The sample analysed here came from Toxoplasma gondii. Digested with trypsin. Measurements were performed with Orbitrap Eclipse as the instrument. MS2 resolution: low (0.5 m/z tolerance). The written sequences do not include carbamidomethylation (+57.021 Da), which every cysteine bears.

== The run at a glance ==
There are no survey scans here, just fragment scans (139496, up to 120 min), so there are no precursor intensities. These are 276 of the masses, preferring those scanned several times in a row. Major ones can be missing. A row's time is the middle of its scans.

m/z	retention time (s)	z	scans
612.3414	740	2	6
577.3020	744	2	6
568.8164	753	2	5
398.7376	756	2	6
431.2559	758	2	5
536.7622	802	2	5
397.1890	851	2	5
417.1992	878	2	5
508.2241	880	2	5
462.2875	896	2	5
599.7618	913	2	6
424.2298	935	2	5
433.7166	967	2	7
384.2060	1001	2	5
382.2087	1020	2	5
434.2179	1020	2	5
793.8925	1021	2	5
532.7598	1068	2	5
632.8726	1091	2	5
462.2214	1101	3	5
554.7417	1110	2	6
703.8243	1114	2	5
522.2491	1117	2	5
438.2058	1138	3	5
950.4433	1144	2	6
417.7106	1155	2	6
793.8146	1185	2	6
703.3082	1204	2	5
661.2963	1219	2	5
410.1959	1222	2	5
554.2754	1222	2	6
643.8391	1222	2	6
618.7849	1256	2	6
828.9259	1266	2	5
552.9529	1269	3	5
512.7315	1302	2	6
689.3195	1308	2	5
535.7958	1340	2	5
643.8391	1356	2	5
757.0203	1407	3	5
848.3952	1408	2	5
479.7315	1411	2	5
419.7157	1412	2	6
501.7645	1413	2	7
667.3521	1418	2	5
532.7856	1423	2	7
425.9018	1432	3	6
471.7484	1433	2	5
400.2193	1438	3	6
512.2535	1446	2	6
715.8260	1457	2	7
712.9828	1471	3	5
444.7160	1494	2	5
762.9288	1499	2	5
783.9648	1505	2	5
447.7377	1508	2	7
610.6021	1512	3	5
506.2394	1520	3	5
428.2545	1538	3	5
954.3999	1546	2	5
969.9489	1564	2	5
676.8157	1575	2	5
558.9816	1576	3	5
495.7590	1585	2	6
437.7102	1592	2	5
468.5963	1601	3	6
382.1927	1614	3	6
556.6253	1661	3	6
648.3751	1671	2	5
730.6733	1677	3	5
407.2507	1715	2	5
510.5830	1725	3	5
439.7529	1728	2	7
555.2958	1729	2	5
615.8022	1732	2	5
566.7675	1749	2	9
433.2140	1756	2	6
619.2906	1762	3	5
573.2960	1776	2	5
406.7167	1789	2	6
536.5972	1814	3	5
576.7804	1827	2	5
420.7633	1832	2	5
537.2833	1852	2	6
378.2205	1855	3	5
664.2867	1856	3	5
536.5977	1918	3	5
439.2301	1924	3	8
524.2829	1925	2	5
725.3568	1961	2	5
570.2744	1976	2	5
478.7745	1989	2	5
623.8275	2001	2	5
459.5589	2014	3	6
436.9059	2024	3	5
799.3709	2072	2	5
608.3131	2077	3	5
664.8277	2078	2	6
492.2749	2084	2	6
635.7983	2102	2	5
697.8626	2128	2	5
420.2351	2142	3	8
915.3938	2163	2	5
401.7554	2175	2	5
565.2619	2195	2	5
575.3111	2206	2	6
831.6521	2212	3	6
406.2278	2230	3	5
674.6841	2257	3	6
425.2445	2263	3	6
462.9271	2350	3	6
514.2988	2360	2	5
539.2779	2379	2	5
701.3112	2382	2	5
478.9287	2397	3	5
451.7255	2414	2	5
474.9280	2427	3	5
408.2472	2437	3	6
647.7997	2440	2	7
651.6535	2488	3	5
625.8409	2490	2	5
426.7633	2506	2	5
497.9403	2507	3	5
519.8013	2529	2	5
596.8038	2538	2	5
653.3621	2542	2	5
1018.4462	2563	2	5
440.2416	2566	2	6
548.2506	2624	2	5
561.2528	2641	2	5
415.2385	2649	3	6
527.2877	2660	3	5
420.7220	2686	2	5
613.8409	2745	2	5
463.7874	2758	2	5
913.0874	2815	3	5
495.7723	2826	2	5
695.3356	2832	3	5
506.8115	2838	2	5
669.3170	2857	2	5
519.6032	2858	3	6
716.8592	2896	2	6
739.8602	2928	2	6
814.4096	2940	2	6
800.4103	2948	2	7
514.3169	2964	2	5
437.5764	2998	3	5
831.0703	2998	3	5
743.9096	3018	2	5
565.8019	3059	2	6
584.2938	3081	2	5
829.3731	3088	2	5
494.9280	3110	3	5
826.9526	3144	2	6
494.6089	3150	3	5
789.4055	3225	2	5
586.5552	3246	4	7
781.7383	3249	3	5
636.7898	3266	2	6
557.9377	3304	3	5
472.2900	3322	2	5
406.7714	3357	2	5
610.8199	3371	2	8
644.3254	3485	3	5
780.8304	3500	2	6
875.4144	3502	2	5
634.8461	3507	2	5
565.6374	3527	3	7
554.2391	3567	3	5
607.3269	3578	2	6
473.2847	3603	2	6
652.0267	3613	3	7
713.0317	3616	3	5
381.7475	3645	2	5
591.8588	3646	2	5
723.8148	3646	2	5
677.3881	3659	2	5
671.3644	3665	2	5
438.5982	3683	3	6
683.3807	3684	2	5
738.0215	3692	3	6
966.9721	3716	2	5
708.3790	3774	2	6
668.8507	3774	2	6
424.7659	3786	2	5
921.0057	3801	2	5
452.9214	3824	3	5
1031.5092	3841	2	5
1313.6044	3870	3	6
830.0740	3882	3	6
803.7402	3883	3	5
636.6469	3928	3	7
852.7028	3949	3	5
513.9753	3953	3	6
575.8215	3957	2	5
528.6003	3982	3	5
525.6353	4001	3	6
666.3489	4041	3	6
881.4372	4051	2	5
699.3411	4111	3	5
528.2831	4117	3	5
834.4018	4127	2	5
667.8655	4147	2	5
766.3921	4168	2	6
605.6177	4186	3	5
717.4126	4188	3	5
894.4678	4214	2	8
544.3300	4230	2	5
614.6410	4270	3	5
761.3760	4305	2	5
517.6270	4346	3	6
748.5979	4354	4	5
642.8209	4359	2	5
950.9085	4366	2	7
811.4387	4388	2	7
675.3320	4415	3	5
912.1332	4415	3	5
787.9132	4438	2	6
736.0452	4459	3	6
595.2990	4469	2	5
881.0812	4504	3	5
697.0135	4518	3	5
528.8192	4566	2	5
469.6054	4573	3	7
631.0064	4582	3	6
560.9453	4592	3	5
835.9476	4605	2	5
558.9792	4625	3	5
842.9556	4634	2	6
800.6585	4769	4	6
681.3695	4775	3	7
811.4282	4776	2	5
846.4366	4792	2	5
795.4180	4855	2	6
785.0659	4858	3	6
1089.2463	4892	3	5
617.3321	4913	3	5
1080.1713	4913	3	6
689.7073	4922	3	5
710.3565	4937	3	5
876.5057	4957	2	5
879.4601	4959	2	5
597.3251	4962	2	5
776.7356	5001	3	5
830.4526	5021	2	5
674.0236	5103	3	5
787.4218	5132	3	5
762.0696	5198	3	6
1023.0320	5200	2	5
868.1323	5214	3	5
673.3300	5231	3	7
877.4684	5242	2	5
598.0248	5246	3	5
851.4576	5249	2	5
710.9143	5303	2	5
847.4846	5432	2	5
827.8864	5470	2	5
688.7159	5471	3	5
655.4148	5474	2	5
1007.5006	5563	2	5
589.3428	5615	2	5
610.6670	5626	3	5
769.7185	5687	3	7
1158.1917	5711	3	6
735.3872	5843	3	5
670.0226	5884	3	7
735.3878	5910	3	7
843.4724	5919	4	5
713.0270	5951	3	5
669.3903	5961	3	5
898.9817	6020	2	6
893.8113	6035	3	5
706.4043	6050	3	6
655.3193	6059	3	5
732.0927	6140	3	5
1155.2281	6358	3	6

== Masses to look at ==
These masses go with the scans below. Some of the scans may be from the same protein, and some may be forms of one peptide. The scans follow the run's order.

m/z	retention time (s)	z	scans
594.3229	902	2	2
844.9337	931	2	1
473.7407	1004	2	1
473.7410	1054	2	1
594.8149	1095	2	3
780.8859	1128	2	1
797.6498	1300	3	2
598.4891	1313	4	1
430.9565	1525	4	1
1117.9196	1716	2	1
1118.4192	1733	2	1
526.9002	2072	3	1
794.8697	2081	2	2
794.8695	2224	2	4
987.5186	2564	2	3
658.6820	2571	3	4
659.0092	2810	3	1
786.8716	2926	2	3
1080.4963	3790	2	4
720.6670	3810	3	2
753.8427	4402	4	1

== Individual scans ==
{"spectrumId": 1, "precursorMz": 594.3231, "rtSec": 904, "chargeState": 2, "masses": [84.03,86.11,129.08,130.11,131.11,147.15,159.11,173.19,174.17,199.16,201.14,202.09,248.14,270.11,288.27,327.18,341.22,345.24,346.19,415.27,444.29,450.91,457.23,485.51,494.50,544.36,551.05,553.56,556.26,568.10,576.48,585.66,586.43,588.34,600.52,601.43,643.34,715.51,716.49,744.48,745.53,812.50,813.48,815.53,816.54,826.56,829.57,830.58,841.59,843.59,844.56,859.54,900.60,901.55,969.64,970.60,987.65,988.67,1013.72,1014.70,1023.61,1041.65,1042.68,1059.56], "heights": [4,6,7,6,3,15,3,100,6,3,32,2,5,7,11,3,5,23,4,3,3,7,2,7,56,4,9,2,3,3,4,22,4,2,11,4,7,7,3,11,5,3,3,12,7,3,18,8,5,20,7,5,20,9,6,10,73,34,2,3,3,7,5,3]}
Top hit: SLSANDRVPTK (almost certain, 99%)
Protein: IMC-associated protein 1 (TGME49_283510, S8F567)
Marked peaks:
a2 173.19
y9 987.65
y9++ 494.50
y9 isotope 988.67
b2 201.14
y3 345.24
parent-H2O++ 585.66
b8 843.59
y8 900.60
y7 829.57
y1 147.15
a8 815.53
y5 600.52
b7 744.48
b3 288.27
y9-NH3 970.60
y10++ 551.05
y8 isotope 901.55
y7 isotope 830.58
y8++ 450.91
b10 1041.65
y6 715.51
b8 isotope 844.56
y9-H2O 969.64
imm. L/I 86.11
b10 isotope 1042.68
y2 248.14
b7 isotope 745.53
b4-H2O 341.22
y5 isotope 601.43
y7-NH3 812.50
y4 444.29
b10-H2O 1023.61
b8-NH3 826.56
b6 588.34

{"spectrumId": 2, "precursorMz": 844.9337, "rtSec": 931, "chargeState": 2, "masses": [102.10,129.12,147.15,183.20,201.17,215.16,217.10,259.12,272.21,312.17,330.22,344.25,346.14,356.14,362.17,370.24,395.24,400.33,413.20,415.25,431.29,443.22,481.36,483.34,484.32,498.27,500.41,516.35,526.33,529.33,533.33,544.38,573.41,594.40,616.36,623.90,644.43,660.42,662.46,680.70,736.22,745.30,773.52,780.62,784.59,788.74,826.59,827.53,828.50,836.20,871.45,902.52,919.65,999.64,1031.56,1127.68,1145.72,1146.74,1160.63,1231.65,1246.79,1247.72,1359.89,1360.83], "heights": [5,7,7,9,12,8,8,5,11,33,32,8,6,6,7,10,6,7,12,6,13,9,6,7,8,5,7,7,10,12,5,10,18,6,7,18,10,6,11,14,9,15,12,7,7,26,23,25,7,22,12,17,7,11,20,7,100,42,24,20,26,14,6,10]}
Top hit: LSELTPEEKEEEKK (almost certain, 99%)
Protein: IMC-associated protein 1 (TGME49_283510, S8F567)
Marked peaks:
y9 1145.72
y9 isotope 1146.74
b3-H2O 312.17
b3 330.22
y10 1246.79
y13++ 788.74
parent-H2O++ 836.20
y8-NH3 1031.56
y9++ 573.41
y10++ 623.90
y7-NH3 902.52
y12++ 745.30
y11++ 680.70
y10 isotope 1247.72
y6-NH3 773.52
b2 201.17
y5 662.46
a9 999.64
b5 544.38
b5-H2O 526.33
y5-H2O 644.43
b4 443.22
b2-H2O 183.20
y1-H2O 129.12
y1 147.15
y7 919.65
y9-H2O 1127.68
y11 1359.89
a4 415.25
y4 533.33

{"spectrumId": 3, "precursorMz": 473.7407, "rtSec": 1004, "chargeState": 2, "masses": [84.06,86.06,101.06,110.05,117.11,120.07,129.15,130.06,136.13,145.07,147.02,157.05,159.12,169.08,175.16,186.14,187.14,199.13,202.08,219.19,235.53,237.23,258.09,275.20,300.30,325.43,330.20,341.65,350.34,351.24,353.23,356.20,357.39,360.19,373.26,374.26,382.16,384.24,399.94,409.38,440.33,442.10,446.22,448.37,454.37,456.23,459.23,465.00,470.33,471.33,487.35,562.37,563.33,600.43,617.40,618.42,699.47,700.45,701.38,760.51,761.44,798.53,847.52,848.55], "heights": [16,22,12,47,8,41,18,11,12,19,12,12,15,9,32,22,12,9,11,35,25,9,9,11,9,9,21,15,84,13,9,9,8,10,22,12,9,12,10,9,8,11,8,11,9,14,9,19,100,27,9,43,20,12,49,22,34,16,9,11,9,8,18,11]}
Top hit: SGGQFPPTR (almost certain, 99%)
Protein: IMC-associated protein 1 (TGME49_283510, S8F567)
Marked peaks:
y4 470.33
y5 617.40
imm. F 120.07
y1 175.16
y4 isotope 471.33
y3 373.26
y5 isotope 618.42
b4 330.20
b2 145.07
parent-H2O++ 465.00
b3 202.08
y3-NH3 356.20
b5-H2O 459.23
a2 117.11

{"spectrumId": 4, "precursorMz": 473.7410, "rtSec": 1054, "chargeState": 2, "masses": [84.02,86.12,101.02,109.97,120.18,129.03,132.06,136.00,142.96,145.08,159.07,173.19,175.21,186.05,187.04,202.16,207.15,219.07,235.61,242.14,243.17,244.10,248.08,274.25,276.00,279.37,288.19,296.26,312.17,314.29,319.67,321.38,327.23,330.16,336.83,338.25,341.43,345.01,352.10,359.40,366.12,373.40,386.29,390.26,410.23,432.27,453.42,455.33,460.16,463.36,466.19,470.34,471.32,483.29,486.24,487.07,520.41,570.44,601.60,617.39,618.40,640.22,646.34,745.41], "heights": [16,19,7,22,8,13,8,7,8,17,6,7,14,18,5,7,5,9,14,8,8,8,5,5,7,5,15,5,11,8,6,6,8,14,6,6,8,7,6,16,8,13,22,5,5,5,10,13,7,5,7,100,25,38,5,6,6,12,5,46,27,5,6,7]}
Same precursor as scan 3. Shared peaks include scan 3's b2, b3, b4, y1, y4 and y5.
Top hit: SGGQFPPTR (almost certain, 99%)
Protein: IMC-associated protein 1 (TGME49_283510, S8F567)
Marked peaks:
y4 470.34
y5 617.39
y4 isotope 471.32
b2 145.08
y4++ 235.61
y1 175.21
b4 330.16
y3 or y6++ 373.40
b4-H2O 312.17
imm. F 120.18
b3 202.16
y6 745.41
b5-NH3 460.16

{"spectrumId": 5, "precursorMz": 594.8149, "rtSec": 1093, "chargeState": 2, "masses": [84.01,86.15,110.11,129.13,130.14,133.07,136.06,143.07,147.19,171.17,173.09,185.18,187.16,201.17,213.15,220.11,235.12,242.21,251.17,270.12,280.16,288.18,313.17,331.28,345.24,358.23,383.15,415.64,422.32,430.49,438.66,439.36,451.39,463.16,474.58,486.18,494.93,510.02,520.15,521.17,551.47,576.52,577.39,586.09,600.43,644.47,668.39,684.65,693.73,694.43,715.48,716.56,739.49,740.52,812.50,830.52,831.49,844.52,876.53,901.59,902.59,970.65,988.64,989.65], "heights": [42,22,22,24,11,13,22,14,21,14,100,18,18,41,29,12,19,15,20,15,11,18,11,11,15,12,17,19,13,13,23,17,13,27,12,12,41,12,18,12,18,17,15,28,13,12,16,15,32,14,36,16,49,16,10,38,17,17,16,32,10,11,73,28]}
Compared with scan 1, this peptide measures about 0.98 Da heavier. The peaks in common include that scan's b3, y1, y3, y5, y6, y8++, y9++ and y10++.
Top hit: SLSAN[+0.9840]DRVPTK (almost certain, 99%)
Protein: IMC-associated protein 1 (TGME49_283510, S8F567)
Marked peaks:
a2 173.09
y9 988.64
y9++ 494.93
b2 201.17
y7 830.52
y6 715.48
y8 901.59
y9 isotope 989.65
parent-H2O++ 586.09
y1-H2O 129.13
imm. L/I 86.15
y1 147.19
y10++ 551.47
b3 288.18
b8 844.52
y7 isotope 831.49
y6 isotope 716.56
y3 345.24
b3-H2O 270.12
y5 600.43
y8++ 451.39
y6++ 358.23
a4 331.28
y7-H2O 812.50
y8 isotope 902.59

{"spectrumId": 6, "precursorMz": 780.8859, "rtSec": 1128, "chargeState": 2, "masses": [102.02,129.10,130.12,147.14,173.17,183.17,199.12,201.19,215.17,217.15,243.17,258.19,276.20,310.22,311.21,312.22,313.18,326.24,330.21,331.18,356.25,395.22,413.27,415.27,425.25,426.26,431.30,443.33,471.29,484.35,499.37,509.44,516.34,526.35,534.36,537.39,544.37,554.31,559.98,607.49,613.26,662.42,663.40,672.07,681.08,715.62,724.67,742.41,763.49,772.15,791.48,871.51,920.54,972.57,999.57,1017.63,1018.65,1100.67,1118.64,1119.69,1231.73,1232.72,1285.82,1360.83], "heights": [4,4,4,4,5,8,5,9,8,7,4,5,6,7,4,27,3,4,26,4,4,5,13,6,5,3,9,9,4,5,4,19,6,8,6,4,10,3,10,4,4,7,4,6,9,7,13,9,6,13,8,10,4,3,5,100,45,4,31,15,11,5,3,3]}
Against scan 2, this peptide measures about 128.10 Da lighter. Recurring here: scan 2's b2, b3, b4, b5 and y1. Moved by the same mass, divided by the ion's charge: scan 2's y5 to 534.36 (y4 here), y7 to 791.48 (y6 here), y9 to 1017.63 (y8 here), y9++ to 509.44 (y8++ here), y10 to 1118.64 (y9 here).
Top hit: LSELTPEEKEEEK (almost certain, 99%)
Protein: IMC-associated protein 1 (TGME49_283510, S8F567)
Marked peaks:
y8 1017.63
y8 isotope 1018.65
y9 1118.64
b3-H2O 312.22
b3 330.21
y8++ 509.44
y9 isotope 1119.69
y12++ 724.67
parent-H2O++ 772.15
y10 1231.73
y9++ 559.98
b5 544.37
a8 871.51
b2 201.19
y11++ 681.08
b4 443.33
a7 742.41
y6 791.48
b5-H2O 526.35
b2-H2O 183.17
y5 662.42
y4 534.36
a4 415.27
y2 276.20
y2-H2O 258.19
b4-H2O 425.25
a2 173.17
y10 isotope 1232.72
y1 147.14
y1-H2O 129.10
y7 920.54
y5 isotope 663.40
y9-H2O 1100.67
y11 1360.83
b11 1285.82

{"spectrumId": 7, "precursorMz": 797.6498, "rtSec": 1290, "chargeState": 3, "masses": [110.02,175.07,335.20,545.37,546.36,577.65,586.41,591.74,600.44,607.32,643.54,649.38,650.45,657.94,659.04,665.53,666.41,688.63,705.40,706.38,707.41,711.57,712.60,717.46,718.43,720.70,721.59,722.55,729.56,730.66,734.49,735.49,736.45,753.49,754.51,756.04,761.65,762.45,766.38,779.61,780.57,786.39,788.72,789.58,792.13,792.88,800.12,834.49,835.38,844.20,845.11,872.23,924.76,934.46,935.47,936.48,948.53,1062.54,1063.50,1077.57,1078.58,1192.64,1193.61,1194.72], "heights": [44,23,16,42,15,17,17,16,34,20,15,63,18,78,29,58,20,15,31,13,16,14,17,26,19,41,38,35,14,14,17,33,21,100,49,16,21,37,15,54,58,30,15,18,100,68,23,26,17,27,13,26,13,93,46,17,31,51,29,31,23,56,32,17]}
Top hit: RCGCDLGDQHDENECPICR (almost certain, 99%)
Protein: GAP45 (TGME49_223940, S8GEQ1)
Marked peaks:
parent-H2O+++ 792.13
b8 934.46
b11++ 657.94
b5 649.38
y10++ 665.53
y9 1192.64
b13++ 779.61
b9 1062.54
b8 isotope 935.47
imm. H 110.02
y4 545.37
b6 762.45
b10++ 600.44
y9 isotope 1193.61
y7 948.53
y5 705.40
y8 1077.57
b9 isotope 1063.50
b14++ 844.20
y14++ 872.23
y6 834.49
y8 isotope 1078.58
b5 isotope 650.45
y6 isotope 835.38
y2 335.20
y4 isotope 546.36
y11++ 729.56
y5 isotope 706.38

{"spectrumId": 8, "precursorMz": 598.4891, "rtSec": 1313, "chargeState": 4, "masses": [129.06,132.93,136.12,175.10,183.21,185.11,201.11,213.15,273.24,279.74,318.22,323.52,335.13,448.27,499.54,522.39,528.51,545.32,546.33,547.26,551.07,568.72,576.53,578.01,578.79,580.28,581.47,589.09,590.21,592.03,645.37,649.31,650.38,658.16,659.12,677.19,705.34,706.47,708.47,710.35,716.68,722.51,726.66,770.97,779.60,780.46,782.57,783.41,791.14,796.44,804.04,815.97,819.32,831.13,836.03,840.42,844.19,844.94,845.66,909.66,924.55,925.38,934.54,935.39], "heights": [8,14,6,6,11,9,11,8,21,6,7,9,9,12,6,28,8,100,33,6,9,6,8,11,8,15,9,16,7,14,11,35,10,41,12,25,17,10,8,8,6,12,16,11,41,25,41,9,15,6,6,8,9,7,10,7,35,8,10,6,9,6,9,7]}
The same neutral mass as scan 7, in a different charge state and at about the same time. Shared peaks include that scan's b5, b8, b11++, b13++, b14++, y2, y4 and y5.
Top hit: RCGCDLGDQHDENECPICR (almost certain, 99%)
Protein: GAP45 (TGME49_223940, S8GEQ1)
Marked peaks:
y4 545.32
b11++ 658.16
b13++ 779.60
b14++ 844.19
b5 649.31
y4 isotope 546.33
y4++ 273.24
y5 705.34
y3 448.27
b12++ 722.51
b5 isotope 650.38
y5 isotope 706.47
b8 934.54
b7 819.32
y2 335.13
a1 129.06
y2-NH3 318.22
b8 isotope 935.39
y1 175.10

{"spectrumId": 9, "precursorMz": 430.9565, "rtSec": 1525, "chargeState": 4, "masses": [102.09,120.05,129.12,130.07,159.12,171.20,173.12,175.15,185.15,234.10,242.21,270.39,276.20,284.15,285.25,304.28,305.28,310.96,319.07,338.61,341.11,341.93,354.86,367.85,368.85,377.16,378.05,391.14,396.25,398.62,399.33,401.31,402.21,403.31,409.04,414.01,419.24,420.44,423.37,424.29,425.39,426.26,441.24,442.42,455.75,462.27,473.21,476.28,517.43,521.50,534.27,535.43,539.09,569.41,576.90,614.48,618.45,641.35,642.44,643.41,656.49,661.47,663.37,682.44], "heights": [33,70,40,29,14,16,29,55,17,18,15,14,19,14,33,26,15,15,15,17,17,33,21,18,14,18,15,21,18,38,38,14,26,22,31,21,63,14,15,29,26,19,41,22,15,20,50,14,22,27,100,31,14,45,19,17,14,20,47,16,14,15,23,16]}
Top hit: RFDDENFDLKHER (almost certain, 99%)
Protein: Peptidyl-prolyl cis-trans isomerase (TGME49_221210, S8F7V1)
Marked peaks:
b4 534.27
imm. F 120.05
b3 419.24
y1 175.15
y4 569.41
y3 441.24
a1 129.12
y6++ 399.33
y4++ 285.25
y5++ 341.93
b4 isotope 535.43
y3-NH3 424.29
b2 or y2 304.28
b3-NH3 402.21
b5 663.37
a2 276.20
b9++ 576.90
y5 682.44

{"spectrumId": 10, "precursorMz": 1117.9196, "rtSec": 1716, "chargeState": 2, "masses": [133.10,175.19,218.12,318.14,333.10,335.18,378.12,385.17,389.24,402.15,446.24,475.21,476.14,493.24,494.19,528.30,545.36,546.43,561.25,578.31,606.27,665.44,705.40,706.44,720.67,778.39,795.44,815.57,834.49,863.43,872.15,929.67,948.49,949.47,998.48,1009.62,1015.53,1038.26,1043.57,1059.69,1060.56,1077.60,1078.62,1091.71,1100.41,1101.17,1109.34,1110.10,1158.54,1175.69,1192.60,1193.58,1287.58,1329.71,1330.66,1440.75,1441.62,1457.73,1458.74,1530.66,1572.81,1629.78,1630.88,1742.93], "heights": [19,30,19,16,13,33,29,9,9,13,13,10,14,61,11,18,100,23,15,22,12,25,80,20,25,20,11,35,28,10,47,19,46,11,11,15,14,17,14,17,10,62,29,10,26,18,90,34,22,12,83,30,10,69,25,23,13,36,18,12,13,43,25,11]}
Relative to scan 8, this peptide measures about 156.10 Da lighter. Shared peaks include that scan's y1, y2, y4 and y5. Moved by the same mass: scan 8's b5 to 493.24 (b4 here), b8 to 778.39 (b7 here).
Top hit: CGCDLGDQHDENECPICR (almost certain, 99%)
Protein: GAP45 (TGME49_223940, S8GEQ1)
Marked peaks:
y4 545.36
parent-H2O++ 1109.34
y9 1192.60
y5 705.40
y10 1329.71
y8 1077.60
b4 493.24
y14++ 872.15
y7 948.49
y13 1629.78
y11 1457.73
y13++ 815.57
y2 335.18
y9 isotope 1193.58
y1 175.19
y8 isotope 1078.62
b3 378.12
y6 834.49
y13 isotope 1630.88
y10 isotope 1330.66
y10++ 665.44
y4 isotope 546.43
y11-NH3 1440.75
a5 578.31
b10 1158.54
y5 isotope 706.44
b7 778.39
b2 218.12
y15++ 929.67
a1 133.10
y4-NH3 528.30
y11 isotope 1458.74
y17++ 1038.26
y2-NH3 318.14
y16++ 1009.62
b9 1043.57
y12 1572.81
y11-NH3 isotope 1441.62
b5 606.27
b13 1530.66
y14 1742.93
b4 isotope 494.19
y7 isotope 949.47
b4-H2O 475.21
b11 1287.58

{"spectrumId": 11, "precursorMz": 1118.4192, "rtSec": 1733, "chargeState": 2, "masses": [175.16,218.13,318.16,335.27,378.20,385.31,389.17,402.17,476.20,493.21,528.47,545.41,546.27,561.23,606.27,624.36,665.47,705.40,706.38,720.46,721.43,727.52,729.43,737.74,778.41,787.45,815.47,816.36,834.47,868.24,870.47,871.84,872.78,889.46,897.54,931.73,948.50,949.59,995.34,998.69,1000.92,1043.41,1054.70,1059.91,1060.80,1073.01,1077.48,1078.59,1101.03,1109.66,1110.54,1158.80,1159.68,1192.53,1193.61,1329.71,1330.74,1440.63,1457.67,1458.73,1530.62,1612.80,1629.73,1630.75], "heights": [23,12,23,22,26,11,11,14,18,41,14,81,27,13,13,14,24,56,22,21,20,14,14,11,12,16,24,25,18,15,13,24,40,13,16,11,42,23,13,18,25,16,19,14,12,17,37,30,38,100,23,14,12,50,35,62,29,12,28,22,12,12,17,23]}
Top hit: CGCDLGDQHDENECPICR selected as M+1 (almost certain, 99%)
Protein: GAP45 (TGME49_223940, S8GEQ1)
Marked peaks:
y4 545.41
y10 1329.71
y5 705.40
y9 1192.53
y7 948.50
b4 493.21
y8 1077.48
y9 isotope 1193.61
y8 isotope 1078.59
y10 isotope 1330.74
y11 1457.67
y4 isotope 546.27
b3 378.20
y6-H2O 816.36
y10++ 665.47
y13++ 815.47
y1 175.16
y2-NH3 318.16
y7 isotope 949.59
y2 335.27
y11 isotope 1458.73
y5 isotope 706.38
y6 834.47
b4-NH3 476.20
y13 1629.73
b9 1043.41
y11++ 729.43
b5 606.27
b8-NH3 889.46
b2 218.13
b7 778.41
y11-NH3 1440.63
b13 1530.62

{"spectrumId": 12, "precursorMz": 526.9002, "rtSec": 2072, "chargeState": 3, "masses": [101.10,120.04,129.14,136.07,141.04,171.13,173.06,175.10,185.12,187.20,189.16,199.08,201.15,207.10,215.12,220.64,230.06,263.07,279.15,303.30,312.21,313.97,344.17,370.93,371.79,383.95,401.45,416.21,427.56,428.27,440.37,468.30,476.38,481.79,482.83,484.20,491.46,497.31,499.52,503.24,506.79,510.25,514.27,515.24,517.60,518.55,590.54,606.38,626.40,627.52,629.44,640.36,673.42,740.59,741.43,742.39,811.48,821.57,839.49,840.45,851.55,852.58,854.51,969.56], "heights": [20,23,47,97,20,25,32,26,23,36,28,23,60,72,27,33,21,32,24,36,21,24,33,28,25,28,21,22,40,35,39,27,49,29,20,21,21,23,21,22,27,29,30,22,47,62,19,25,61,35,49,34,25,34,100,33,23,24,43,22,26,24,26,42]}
Top hit: AYM[+15.9949]DIDIDGEHAGR (almost certain, 99%)
Protein: Peptidyl-prolyl cis-trans isomerase (TGME49_221210, S8F7V1)
Marked peaks:
y7 741.43
imm. Y 136.07
y6 626.40
y9 969.56
y8++ 427.56
y4 440.37
y3 303.30
y7 isotope 742.39
b8-H2O++ 468.30
y1 175.10
y8 854.51
y6++ 313.97
b4 497.31
y11-H2O++ 590.54

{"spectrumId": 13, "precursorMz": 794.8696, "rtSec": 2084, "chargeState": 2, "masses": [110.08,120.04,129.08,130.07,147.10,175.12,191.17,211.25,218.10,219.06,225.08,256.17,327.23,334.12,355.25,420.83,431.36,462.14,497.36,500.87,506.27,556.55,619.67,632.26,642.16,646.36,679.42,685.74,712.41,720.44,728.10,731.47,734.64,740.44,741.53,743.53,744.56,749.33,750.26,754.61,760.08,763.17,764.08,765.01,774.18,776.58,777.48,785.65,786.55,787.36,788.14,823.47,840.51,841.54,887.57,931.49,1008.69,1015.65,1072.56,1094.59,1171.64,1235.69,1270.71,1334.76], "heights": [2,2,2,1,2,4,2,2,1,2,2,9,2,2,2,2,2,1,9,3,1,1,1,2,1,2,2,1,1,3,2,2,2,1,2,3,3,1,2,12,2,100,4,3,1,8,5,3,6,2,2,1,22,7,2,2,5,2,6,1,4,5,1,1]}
Top hit: AFDGDGSVPPPM[+15.9949]SPAK (almost certain, 99%)
Protein: IMC-associated protein 1 (TGME49_283510, S8F567)
Marked peaks:
y8 840.51
y8 isotope 841.54
y10-H2O 1008.69
y7 743.53
b7-H2O 632.26
y8++ 420.83
imm. F 120.04

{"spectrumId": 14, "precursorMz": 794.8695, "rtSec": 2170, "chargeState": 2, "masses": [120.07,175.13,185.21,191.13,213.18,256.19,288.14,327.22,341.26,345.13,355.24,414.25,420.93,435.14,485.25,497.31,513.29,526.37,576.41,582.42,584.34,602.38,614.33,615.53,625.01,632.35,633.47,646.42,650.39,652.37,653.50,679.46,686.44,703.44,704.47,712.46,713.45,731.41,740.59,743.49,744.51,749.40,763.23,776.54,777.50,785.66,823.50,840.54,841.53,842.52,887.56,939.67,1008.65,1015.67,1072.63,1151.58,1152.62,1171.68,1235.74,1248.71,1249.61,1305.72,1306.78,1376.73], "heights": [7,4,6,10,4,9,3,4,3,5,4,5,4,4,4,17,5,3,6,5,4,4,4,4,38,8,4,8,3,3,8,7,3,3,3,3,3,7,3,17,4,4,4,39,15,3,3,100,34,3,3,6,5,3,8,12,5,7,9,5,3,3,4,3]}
The same precursor as scan 13. Recurring here: scan 13's y7, y8 and y8++.
Top hit: AFDGDGSVPPPM[+15.9949]SPAK (highly likely, 90%)
Protein: IMC-associated protein 1 (TGME49_283510, S8F567)
Marked peaks:
y8 840.54
y8 isotope 841.53
y7 743.49
a2 191.13
y6 646.42
b7-H2O 632.35
imm. F 120.07
b8-H2O 731.41
y9 939.67
y10-H2O 1008.65
y7 isotope 744.51
b8 749.40
y8++ 420.93
y8-NH3 823.50
b7 650.39

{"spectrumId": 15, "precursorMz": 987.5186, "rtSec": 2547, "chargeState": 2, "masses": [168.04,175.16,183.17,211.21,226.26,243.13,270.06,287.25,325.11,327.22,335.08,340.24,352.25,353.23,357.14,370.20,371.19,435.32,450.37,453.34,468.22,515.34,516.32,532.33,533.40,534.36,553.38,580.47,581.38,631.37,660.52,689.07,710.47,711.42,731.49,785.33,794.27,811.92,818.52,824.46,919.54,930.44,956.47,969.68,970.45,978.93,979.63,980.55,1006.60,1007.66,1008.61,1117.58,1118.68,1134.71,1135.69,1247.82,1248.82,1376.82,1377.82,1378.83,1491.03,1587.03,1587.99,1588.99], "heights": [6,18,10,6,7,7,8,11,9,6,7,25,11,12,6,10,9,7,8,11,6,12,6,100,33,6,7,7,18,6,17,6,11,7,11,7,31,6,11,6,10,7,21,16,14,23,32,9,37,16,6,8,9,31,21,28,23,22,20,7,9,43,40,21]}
Top hit: QGTTPLELQSTSAKPPYR (almost certain, 99%)
Protein: IMC-associated protein 1 (TGME49_283510, S8F567)
Marked peaks:
y4 532.33
y14 1587.03
y14 isotope 1587.99
y9 1006.60
y4 isotope 533.40
y14++ 794.27
y10 1134.71
y11 1247.82
parent-H2O++ 978.93
y11 isotope 1248.82
y12 1376.82
y10 isotope 1135.69
y12 isotope 1377.82
b6-NH3 581.38
y1 175.16
y5 660.52
y9 isotope 1007.66
y4-NH3 515.34
b3 287.25
y6 731.49
b7-NH3 710.47
y7 818.52
b4-H2O 370.20
y8 919.54
y10-NH3 1117.58
b6-H2O 580.47
y3 435.32
b2-H2O 168.04
y12++ 689.07
b5-NH3 468.22

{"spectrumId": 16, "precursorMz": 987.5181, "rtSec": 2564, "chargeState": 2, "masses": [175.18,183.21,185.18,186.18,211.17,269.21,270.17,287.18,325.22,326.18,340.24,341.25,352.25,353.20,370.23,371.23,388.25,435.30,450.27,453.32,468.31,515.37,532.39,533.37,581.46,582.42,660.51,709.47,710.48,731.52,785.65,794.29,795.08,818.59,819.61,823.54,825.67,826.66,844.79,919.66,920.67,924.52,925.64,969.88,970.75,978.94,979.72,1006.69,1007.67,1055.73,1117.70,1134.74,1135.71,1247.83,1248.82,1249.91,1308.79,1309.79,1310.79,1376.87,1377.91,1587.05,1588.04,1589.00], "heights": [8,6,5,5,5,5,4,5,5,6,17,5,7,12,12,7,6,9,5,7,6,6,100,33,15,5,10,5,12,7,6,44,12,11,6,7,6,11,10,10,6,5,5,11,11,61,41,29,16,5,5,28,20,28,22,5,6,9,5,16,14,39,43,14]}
Same precursor as scan 15 and at about the same time. The peaks in common include scan 15's y7, y8, y9, y10, y11, y12, y14 and y14++.
Top hit: QGTTPLELQSTSAKPPYR (almost certain, 99%)
Protein: IMC-associated protein 1 (TGME49_283510, S8F567)
Marked peaks:
y4 532.39
parent-H2O++ 978.94
y14++ 794.29
y14 isotope 1588.04
y14 1587.05
y4 isotope 533.37
y9 1006.69
y10 1134.74
y11 1247.83
y11 isotope 1248.82
y10 isotope 1135.71
y9 isotope 1007.67
y12 1376.87
b6-NH3 581.46
y12 isotope 1377.91
b7-NH3 710.48
b4-H2O 370.23
y7 818.59
y8 919.66
y5 660.51
y15++ 844.79
y3 435.30
y1 175.18
y6 731.52
b8-NH3 823.54
y8 isotope 920.67
y4-NH3 515.37
b5-NH3 468.31
b4 388.25
y7 isotope 819.61
b10 1055.73
b2 186.18
b7-H2O 709.47
b3 287.18
b6-NH3 isotope 582.42
b3-H2O 269.21
y10-NH3 1117.70

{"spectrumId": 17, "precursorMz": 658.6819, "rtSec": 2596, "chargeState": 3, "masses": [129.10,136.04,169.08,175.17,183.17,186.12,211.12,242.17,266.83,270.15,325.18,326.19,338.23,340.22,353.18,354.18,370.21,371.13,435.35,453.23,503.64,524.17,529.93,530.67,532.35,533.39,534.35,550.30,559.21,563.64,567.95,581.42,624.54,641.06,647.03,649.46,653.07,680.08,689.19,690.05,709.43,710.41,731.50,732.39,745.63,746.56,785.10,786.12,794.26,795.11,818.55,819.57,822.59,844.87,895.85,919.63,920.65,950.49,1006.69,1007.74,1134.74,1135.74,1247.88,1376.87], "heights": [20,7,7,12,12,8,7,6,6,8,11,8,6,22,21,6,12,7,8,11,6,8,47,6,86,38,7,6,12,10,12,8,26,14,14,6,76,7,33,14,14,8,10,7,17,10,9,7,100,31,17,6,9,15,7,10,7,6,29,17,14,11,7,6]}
Same neutral mass as scan 15, at another charge. Recurring here: that scan's y7, y8, y9, y10, y11, y12, y12++ and y14++.
Top hit: QGTTPLELQSTSAKPPYR (almost certain, 99%)
Protein: IMC-associated protein 1 (TGME49_283510, S8F567)
Marked peaks:
y14++ 794.26
y4 532.35
parent-H2O+++ 653.07
y14+++ 529.93
y4 isotope 533.39
y12++ 689.19
y9 1006.69
y11++ 624.54
y7 818.55
y13++ 745.63
y9 isotope 1007.74
y15++ 844.87
y10 1134.74
b7-H2O 709.43
y10++ 567.95
b4-H2O 370.21
y1 175.17
y10 isotope 1135.74
y6 731.50
y8 919.63
y15+++ 563.64
y14-H2O++ 785.10
b8-H2O 822.59
b2 186.12
b7-H2O isotope 710.41
b3-NH3 270.15
b6-NH3 581.42
y3 435.35
y8 isotope 920.65
imm. Y 136.04
b2-NH3 169.08
y11 1247.88
y12-H2O++ 680.08
y7 isotope 819.57
y2 338.23
y12 1376.87
y4++ 266.83

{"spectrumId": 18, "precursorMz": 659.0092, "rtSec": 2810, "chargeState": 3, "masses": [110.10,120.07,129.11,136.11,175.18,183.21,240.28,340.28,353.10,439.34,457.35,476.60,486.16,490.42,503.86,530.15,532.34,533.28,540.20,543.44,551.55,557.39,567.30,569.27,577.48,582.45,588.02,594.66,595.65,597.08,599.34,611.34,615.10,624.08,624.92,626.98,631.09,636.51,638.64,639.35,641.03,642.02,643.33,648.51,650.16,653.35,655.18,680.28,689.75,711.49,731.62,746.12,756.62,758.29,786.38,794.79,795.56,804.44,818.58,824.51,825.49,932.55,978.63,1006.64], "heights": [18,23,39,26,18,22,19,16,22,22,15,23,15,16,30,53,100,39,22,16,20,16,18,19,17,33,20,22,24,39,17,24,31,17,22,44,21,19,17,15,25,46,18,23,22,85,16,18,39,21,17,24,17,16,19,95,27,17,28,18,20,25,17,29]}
Compared with scan 17, the neutral mass is about 0.98 Da heavier. Shared peaks include scan 17's y1, y4, y6, y7, y9, y11++, y13++ and y14+++.
Top hit: QGTTPLELQ[+0.9840]STSAKPPYR (more likely than not, 70%); Q[+0.9840]GTTPLELQSTSAKPPYR (less likely, 10%)
Protein: IMC-associated protein 1 (TGME49_283510, S8F567)
Marked peaks (best match):
y4 532.34
y14++ 794.79
parent-H2O+++ 653.35
y14+++ 530.15
y4 isotope 533.28
y12++ 689.75
y9++ 503.86
y9 1006.64
y7 818.58
imm. Y 136.11
y13++ 746.12
y11++ 624.92
y1 175.18
y6 731.62

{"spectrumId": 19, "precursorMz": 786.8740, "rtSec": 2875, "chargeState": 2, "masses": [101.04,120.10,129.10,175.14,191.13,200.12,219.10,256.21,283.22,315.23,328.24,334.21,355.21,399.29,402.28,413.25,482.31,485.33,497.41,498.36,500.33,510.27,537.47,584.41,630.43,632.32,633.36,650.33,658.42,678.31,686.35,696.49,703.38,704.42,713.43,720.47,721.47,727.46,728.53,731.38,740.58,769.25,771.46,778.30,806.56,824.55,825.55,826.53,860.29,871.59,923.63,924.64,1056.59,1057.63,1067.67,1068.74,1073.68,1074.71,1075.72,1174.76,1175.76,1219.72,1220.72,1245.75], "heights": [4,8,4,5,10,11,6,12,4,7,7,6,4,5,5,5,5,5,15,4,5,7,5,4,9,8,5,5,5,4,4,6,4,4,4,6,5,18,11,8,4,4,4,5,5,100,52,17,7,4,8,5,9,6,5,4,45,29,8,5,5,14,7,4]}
Relative to scan 14, the neutral mass is about 15.99 Da lighter. Shared peaks include scan 14's b7. Moved by the same mass: that scan's y6 to 630.43, y7 to 727.46, y8 to 824.55, y9 to 923.63.
Top hit: AFDGDGSVPPPMSPAK (almost certain, 99%)
Protein: IMC-associated protein 1 (TGME49_283510, S8F567)
Marked peaks:
y8 824.55
y8 isotope 825.55
y7 727.46
y7 isotope 728.53
y2-H2O 200.12
a2 191.13
y6 630.43
b7-H2O 632.32
y9 923.63
b8-H2O 731.38
imm. F 120.10
y3 315.23
b3 334.21
b2 219.10
y9 isotope 924.64
b7 650.33
y11 1067.67
y8-H2O 806.56
y4 402.28
y1-H2O 129.10
y11 isotope 1068.74

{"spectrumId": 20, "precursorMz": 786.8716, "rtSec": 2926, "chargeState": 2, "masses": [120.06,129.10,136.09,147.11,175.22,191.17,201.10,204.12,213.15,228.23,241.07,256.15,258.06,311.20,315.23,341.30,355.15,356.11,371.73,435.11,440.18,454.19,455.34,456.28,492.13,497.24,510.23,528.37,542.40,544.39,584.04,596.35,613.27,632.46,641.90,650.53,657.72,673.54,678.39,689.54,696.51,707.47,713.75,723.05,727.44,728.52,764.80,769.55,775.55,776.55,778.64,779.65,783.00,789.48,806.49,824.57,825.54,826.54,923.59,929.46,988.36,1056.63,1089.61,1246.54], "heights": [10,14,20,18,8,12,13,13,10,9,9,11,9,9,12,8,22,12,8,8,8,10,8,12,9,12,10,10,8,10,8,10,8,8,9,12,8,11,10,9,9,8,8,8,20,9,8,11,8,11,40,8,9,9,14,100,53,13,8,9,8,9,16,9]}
Same precursor as scan 19. The peaks in common include that scan's b7, y3, y7, y8 and y9.
Top hit: AFDGDGSVPPPMSPAK (highly likely, 90%)
Protein: IMC-associated protein 1 (TGME49_283510, S8F567)
Marked peaks:
y8 824.57
y8 isotope 825.54
y7 727.44
y1 147.11
y8-H2O 806.49
y1-H2O 129.10
b2-H2O or y2-NH3 201.10
y3 315.23
a2 191.17
b7 650.53
imm. F 120.06
y7 isotope 728.52
y6-NH3 613.27
b7-H2O 632.46
y9 923.59

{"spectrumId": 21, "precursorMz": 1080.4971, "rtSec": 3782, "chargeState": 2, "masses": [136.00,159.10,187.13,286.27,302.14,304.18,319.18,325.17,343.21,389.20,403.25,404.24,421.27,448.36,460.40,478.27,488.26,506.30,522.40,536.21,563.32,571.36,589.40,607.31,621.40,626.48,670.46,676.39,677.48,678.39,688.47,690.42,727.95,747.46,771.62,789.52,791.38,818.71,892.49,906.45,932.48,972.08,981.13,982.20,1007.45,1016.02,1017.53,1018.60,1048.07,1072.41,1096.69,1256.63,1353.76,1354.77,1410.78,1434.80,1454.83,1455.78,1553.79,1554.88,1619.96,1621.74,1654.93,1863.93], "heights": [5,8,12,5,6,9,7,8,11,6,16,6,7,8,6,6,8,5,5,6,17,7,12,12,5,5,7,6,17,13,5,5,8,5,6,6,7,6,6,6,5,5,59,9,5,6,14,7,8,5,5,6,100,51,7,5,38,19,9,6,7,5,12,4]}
Top hit: SVVGYTVTPCDM[+15.9949]ASIDETAK (almost certain, 99%)
Protein: GAP45 (TGME49_223940, S8GEQ1)
Marked peaks:
y12 1353.76
y9 981.13
y12 isotope 1354.77
y13 1454.83
y13 isotope 1455.78
y5 563.32
y12++ 677.48
y15 1654.93
b2 187.13
b6 607.31
b6-H2O 589.40
b4 343.21
y14 1553.79
y9 isotope 982.20
a2 159.10
y4 448.36
b4-H2O 325.17
y13++ 727.95
b5-H2O 488.26
y3 319.18
y14 isotope 1554.88
a5 478.27
y3-NH3 302.14
b8-H2O 789.52
y11 1256.63
y6 676.39
y10 1096.69
imm. Y 136.00
b7-H2O 688.47
b5 506.30
b3 286.27

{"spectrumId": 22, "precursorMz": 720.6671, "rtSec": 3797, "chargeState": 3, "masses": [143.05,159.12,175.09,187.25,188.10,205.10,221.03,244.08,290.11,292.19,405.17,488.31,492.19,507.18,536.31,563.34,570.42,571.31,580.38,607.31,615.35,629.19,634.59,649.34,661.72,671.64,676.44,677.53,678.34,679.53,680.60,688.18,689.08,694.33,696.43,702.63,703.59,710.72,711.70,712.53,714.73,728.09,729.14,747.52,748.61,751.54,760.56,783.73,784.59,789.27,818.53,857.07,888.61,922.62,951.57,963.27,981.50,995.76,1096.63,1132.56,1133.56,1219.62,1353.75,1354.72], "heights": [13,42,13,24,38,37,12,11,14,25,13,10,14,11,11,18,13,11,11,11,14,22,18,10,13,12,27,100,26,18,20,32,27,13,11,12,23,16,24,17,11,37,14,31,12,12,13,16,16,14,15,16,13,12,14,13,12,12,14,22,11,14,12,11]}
The same neutral mass as scan 21, in a different charge state and at about the same time. Shared peaks include scan 21's b6, y5, y6, y9, y10, y12, y12++ and y13++.
Top hit: SVVGYTVTPCDM[+15.9949]ASIDETAK (highly likely, 90%)
Protein: GAP45 (TGME49_223940, S8GEQ1)
Marked peaks:
y12++ 677.53
a2 159.12
y13++ 728.09
y6 676.44
b2 187.25
y11++ 629.19
y5 563.34
b16++ 857.07
y10 1096.63
y12 1353.75
y9 981.50
y12 isotope 1354.72
b6 607.31
b5-H2O 488.31

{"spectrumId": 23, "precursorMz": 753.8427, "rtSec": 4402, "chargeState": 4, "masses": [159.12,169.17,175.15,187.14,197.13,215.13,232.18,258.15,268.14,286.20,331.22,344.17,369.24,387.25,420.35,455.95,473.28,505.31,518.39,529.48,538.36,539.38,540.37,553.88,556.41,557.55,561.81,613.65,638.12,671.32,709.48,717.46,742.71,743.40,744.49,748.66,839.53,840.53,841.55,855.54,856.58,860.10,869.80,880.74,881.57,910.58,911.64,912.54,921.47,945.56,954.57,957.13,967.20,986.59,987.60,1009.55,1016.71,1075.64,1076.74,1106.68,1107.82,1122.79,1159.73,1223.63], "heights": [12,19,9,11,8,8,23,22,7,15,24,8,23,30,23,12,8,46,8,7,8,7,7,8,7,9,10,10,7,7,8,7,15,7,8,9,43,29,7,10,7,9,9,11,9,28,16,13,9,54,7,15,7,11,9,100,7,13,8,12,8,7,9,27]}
Top hit: IGLSDSDLLDFHSDDEM[+15.9949]PVAPAAQCHR (highly likely, 90%)
Protein: IMC-associated protein 1 (TGME49_283510, S8F567)
Marked peaks:
y9 1009.55
y9++ 505.31
y7 839.53
y7 isotope 840.53
y8 910.58
y7++ 420.35
y8 isotope 911.64
y10 1106.68
y8++ 455.95
b16++ 880.74
y1 175.15
y10++ 553.88
y10 isotope 1107.82
y14+++ 538.36
y26+++ 967.20
b6-NH3 556.41

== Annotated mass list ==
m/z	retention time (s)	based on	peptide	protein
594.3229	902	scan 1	SLSANDRVPTK	IMC-associated protein 1 (S8F567)
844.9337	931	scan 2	LSELTPEEKEEEKK	IMC-associated protein 1 (S8F567)
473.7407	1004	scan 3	SGGQFPPTR	IMC-associated protein 1 (S8F567)
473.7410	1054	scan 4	SGGQFPPTR	IMC-associated protein 1 (S8F567)
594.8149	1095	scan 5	SLSAN[+0.9840]DRVPTK	IMC-associated protein 1 (S8F567)
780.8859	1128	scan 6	LSELTPEEKEEEK	IMC-associated protein 1 (S8F567)
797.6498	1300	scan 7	RCGCDLGDQHDENECPICR	GAP45 (S8GEQ1)
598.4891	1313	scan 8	RCGCDLGDQHDENECPICR	GAP45 (S8GEQ1)
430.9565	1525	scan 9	RFDDENFDLKHER	Peptidyl-prolyl cis-trans isomerase (S8F7V1)
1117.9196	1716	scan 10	CGCDLGDQHDENECPICR	GAP45 (S8GEQ1)
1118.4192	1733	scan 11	CGCDLGDQHDENECPICR selected as M+1	GAP45 (S8GEQ1)
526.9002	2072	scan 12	AYM[+15.9949]DIDIDGEHAGR	Peptidyl-prolyl cis-trans isomerase (S8F7V1)
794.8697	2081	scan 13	AFDGDGSVPPPM[+15.9949]SPAK	IMC-associated protein 1 (S8F567)
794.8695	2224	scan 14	AFDGDGSVPPPM[+15.9949]SPAK	IMC-associated protein 1 (S8F567)
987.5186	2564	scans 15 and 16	QGTTPLELQSTSAKPPYR	IMC-associated protein 1 (S8F567)
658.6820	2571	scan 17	QGTTPLELQSTSAKPPYR	IMC-associated protein 1 (S8F567)
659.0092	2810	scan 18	QGTTPLELQ[+0.9840]STSAKPPYR (site uncertain)	IMC-associated protein 1 (S8F567)
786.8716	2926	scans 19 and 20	AFDGDGSVPPPMSPAK	IMC-associated protein 1 (S8F567)
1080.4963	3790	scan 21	SVVGYTVTPCDM[+15.9949]ASIDETAK	GAP45 (S8GEQ1)
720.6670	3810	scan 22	SVVGYTVTPCDM[+15.9949]ASIDETAK	GAP45 (S8GEQ1)
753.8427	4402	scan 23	IGLSDSDLLDFHSDDEM[+15.9949]PVAPAAQCHR	IMC-associated protein 1 (S8F567)

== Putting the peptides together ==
- Scans 1, 2, 3, 4, 5, 6, 13, 14, 15, 16, 17, 18, 19, 20 and 23: 7 peptides of IMC-associated protein 1 (TGME49_283510, S8F567). These scans cover residues 24-50, 85-93, 100-117 and 143-183 of its 315 residues.
- Scans 7, 8, 10, 11, 21 and 22: 3 peptides of GAP45 (TGME49_223940, S8GEQ1). These scans cover residues 192-211 and 216-234 of its 245 residues.
- Scans 9 and 12: 2 peptides of Peptidyl-prolyl cis-trans isomerase (TGME49_221210, S8F7V1). These scans cover residues 25-38 and 96-108 of its 179 residues.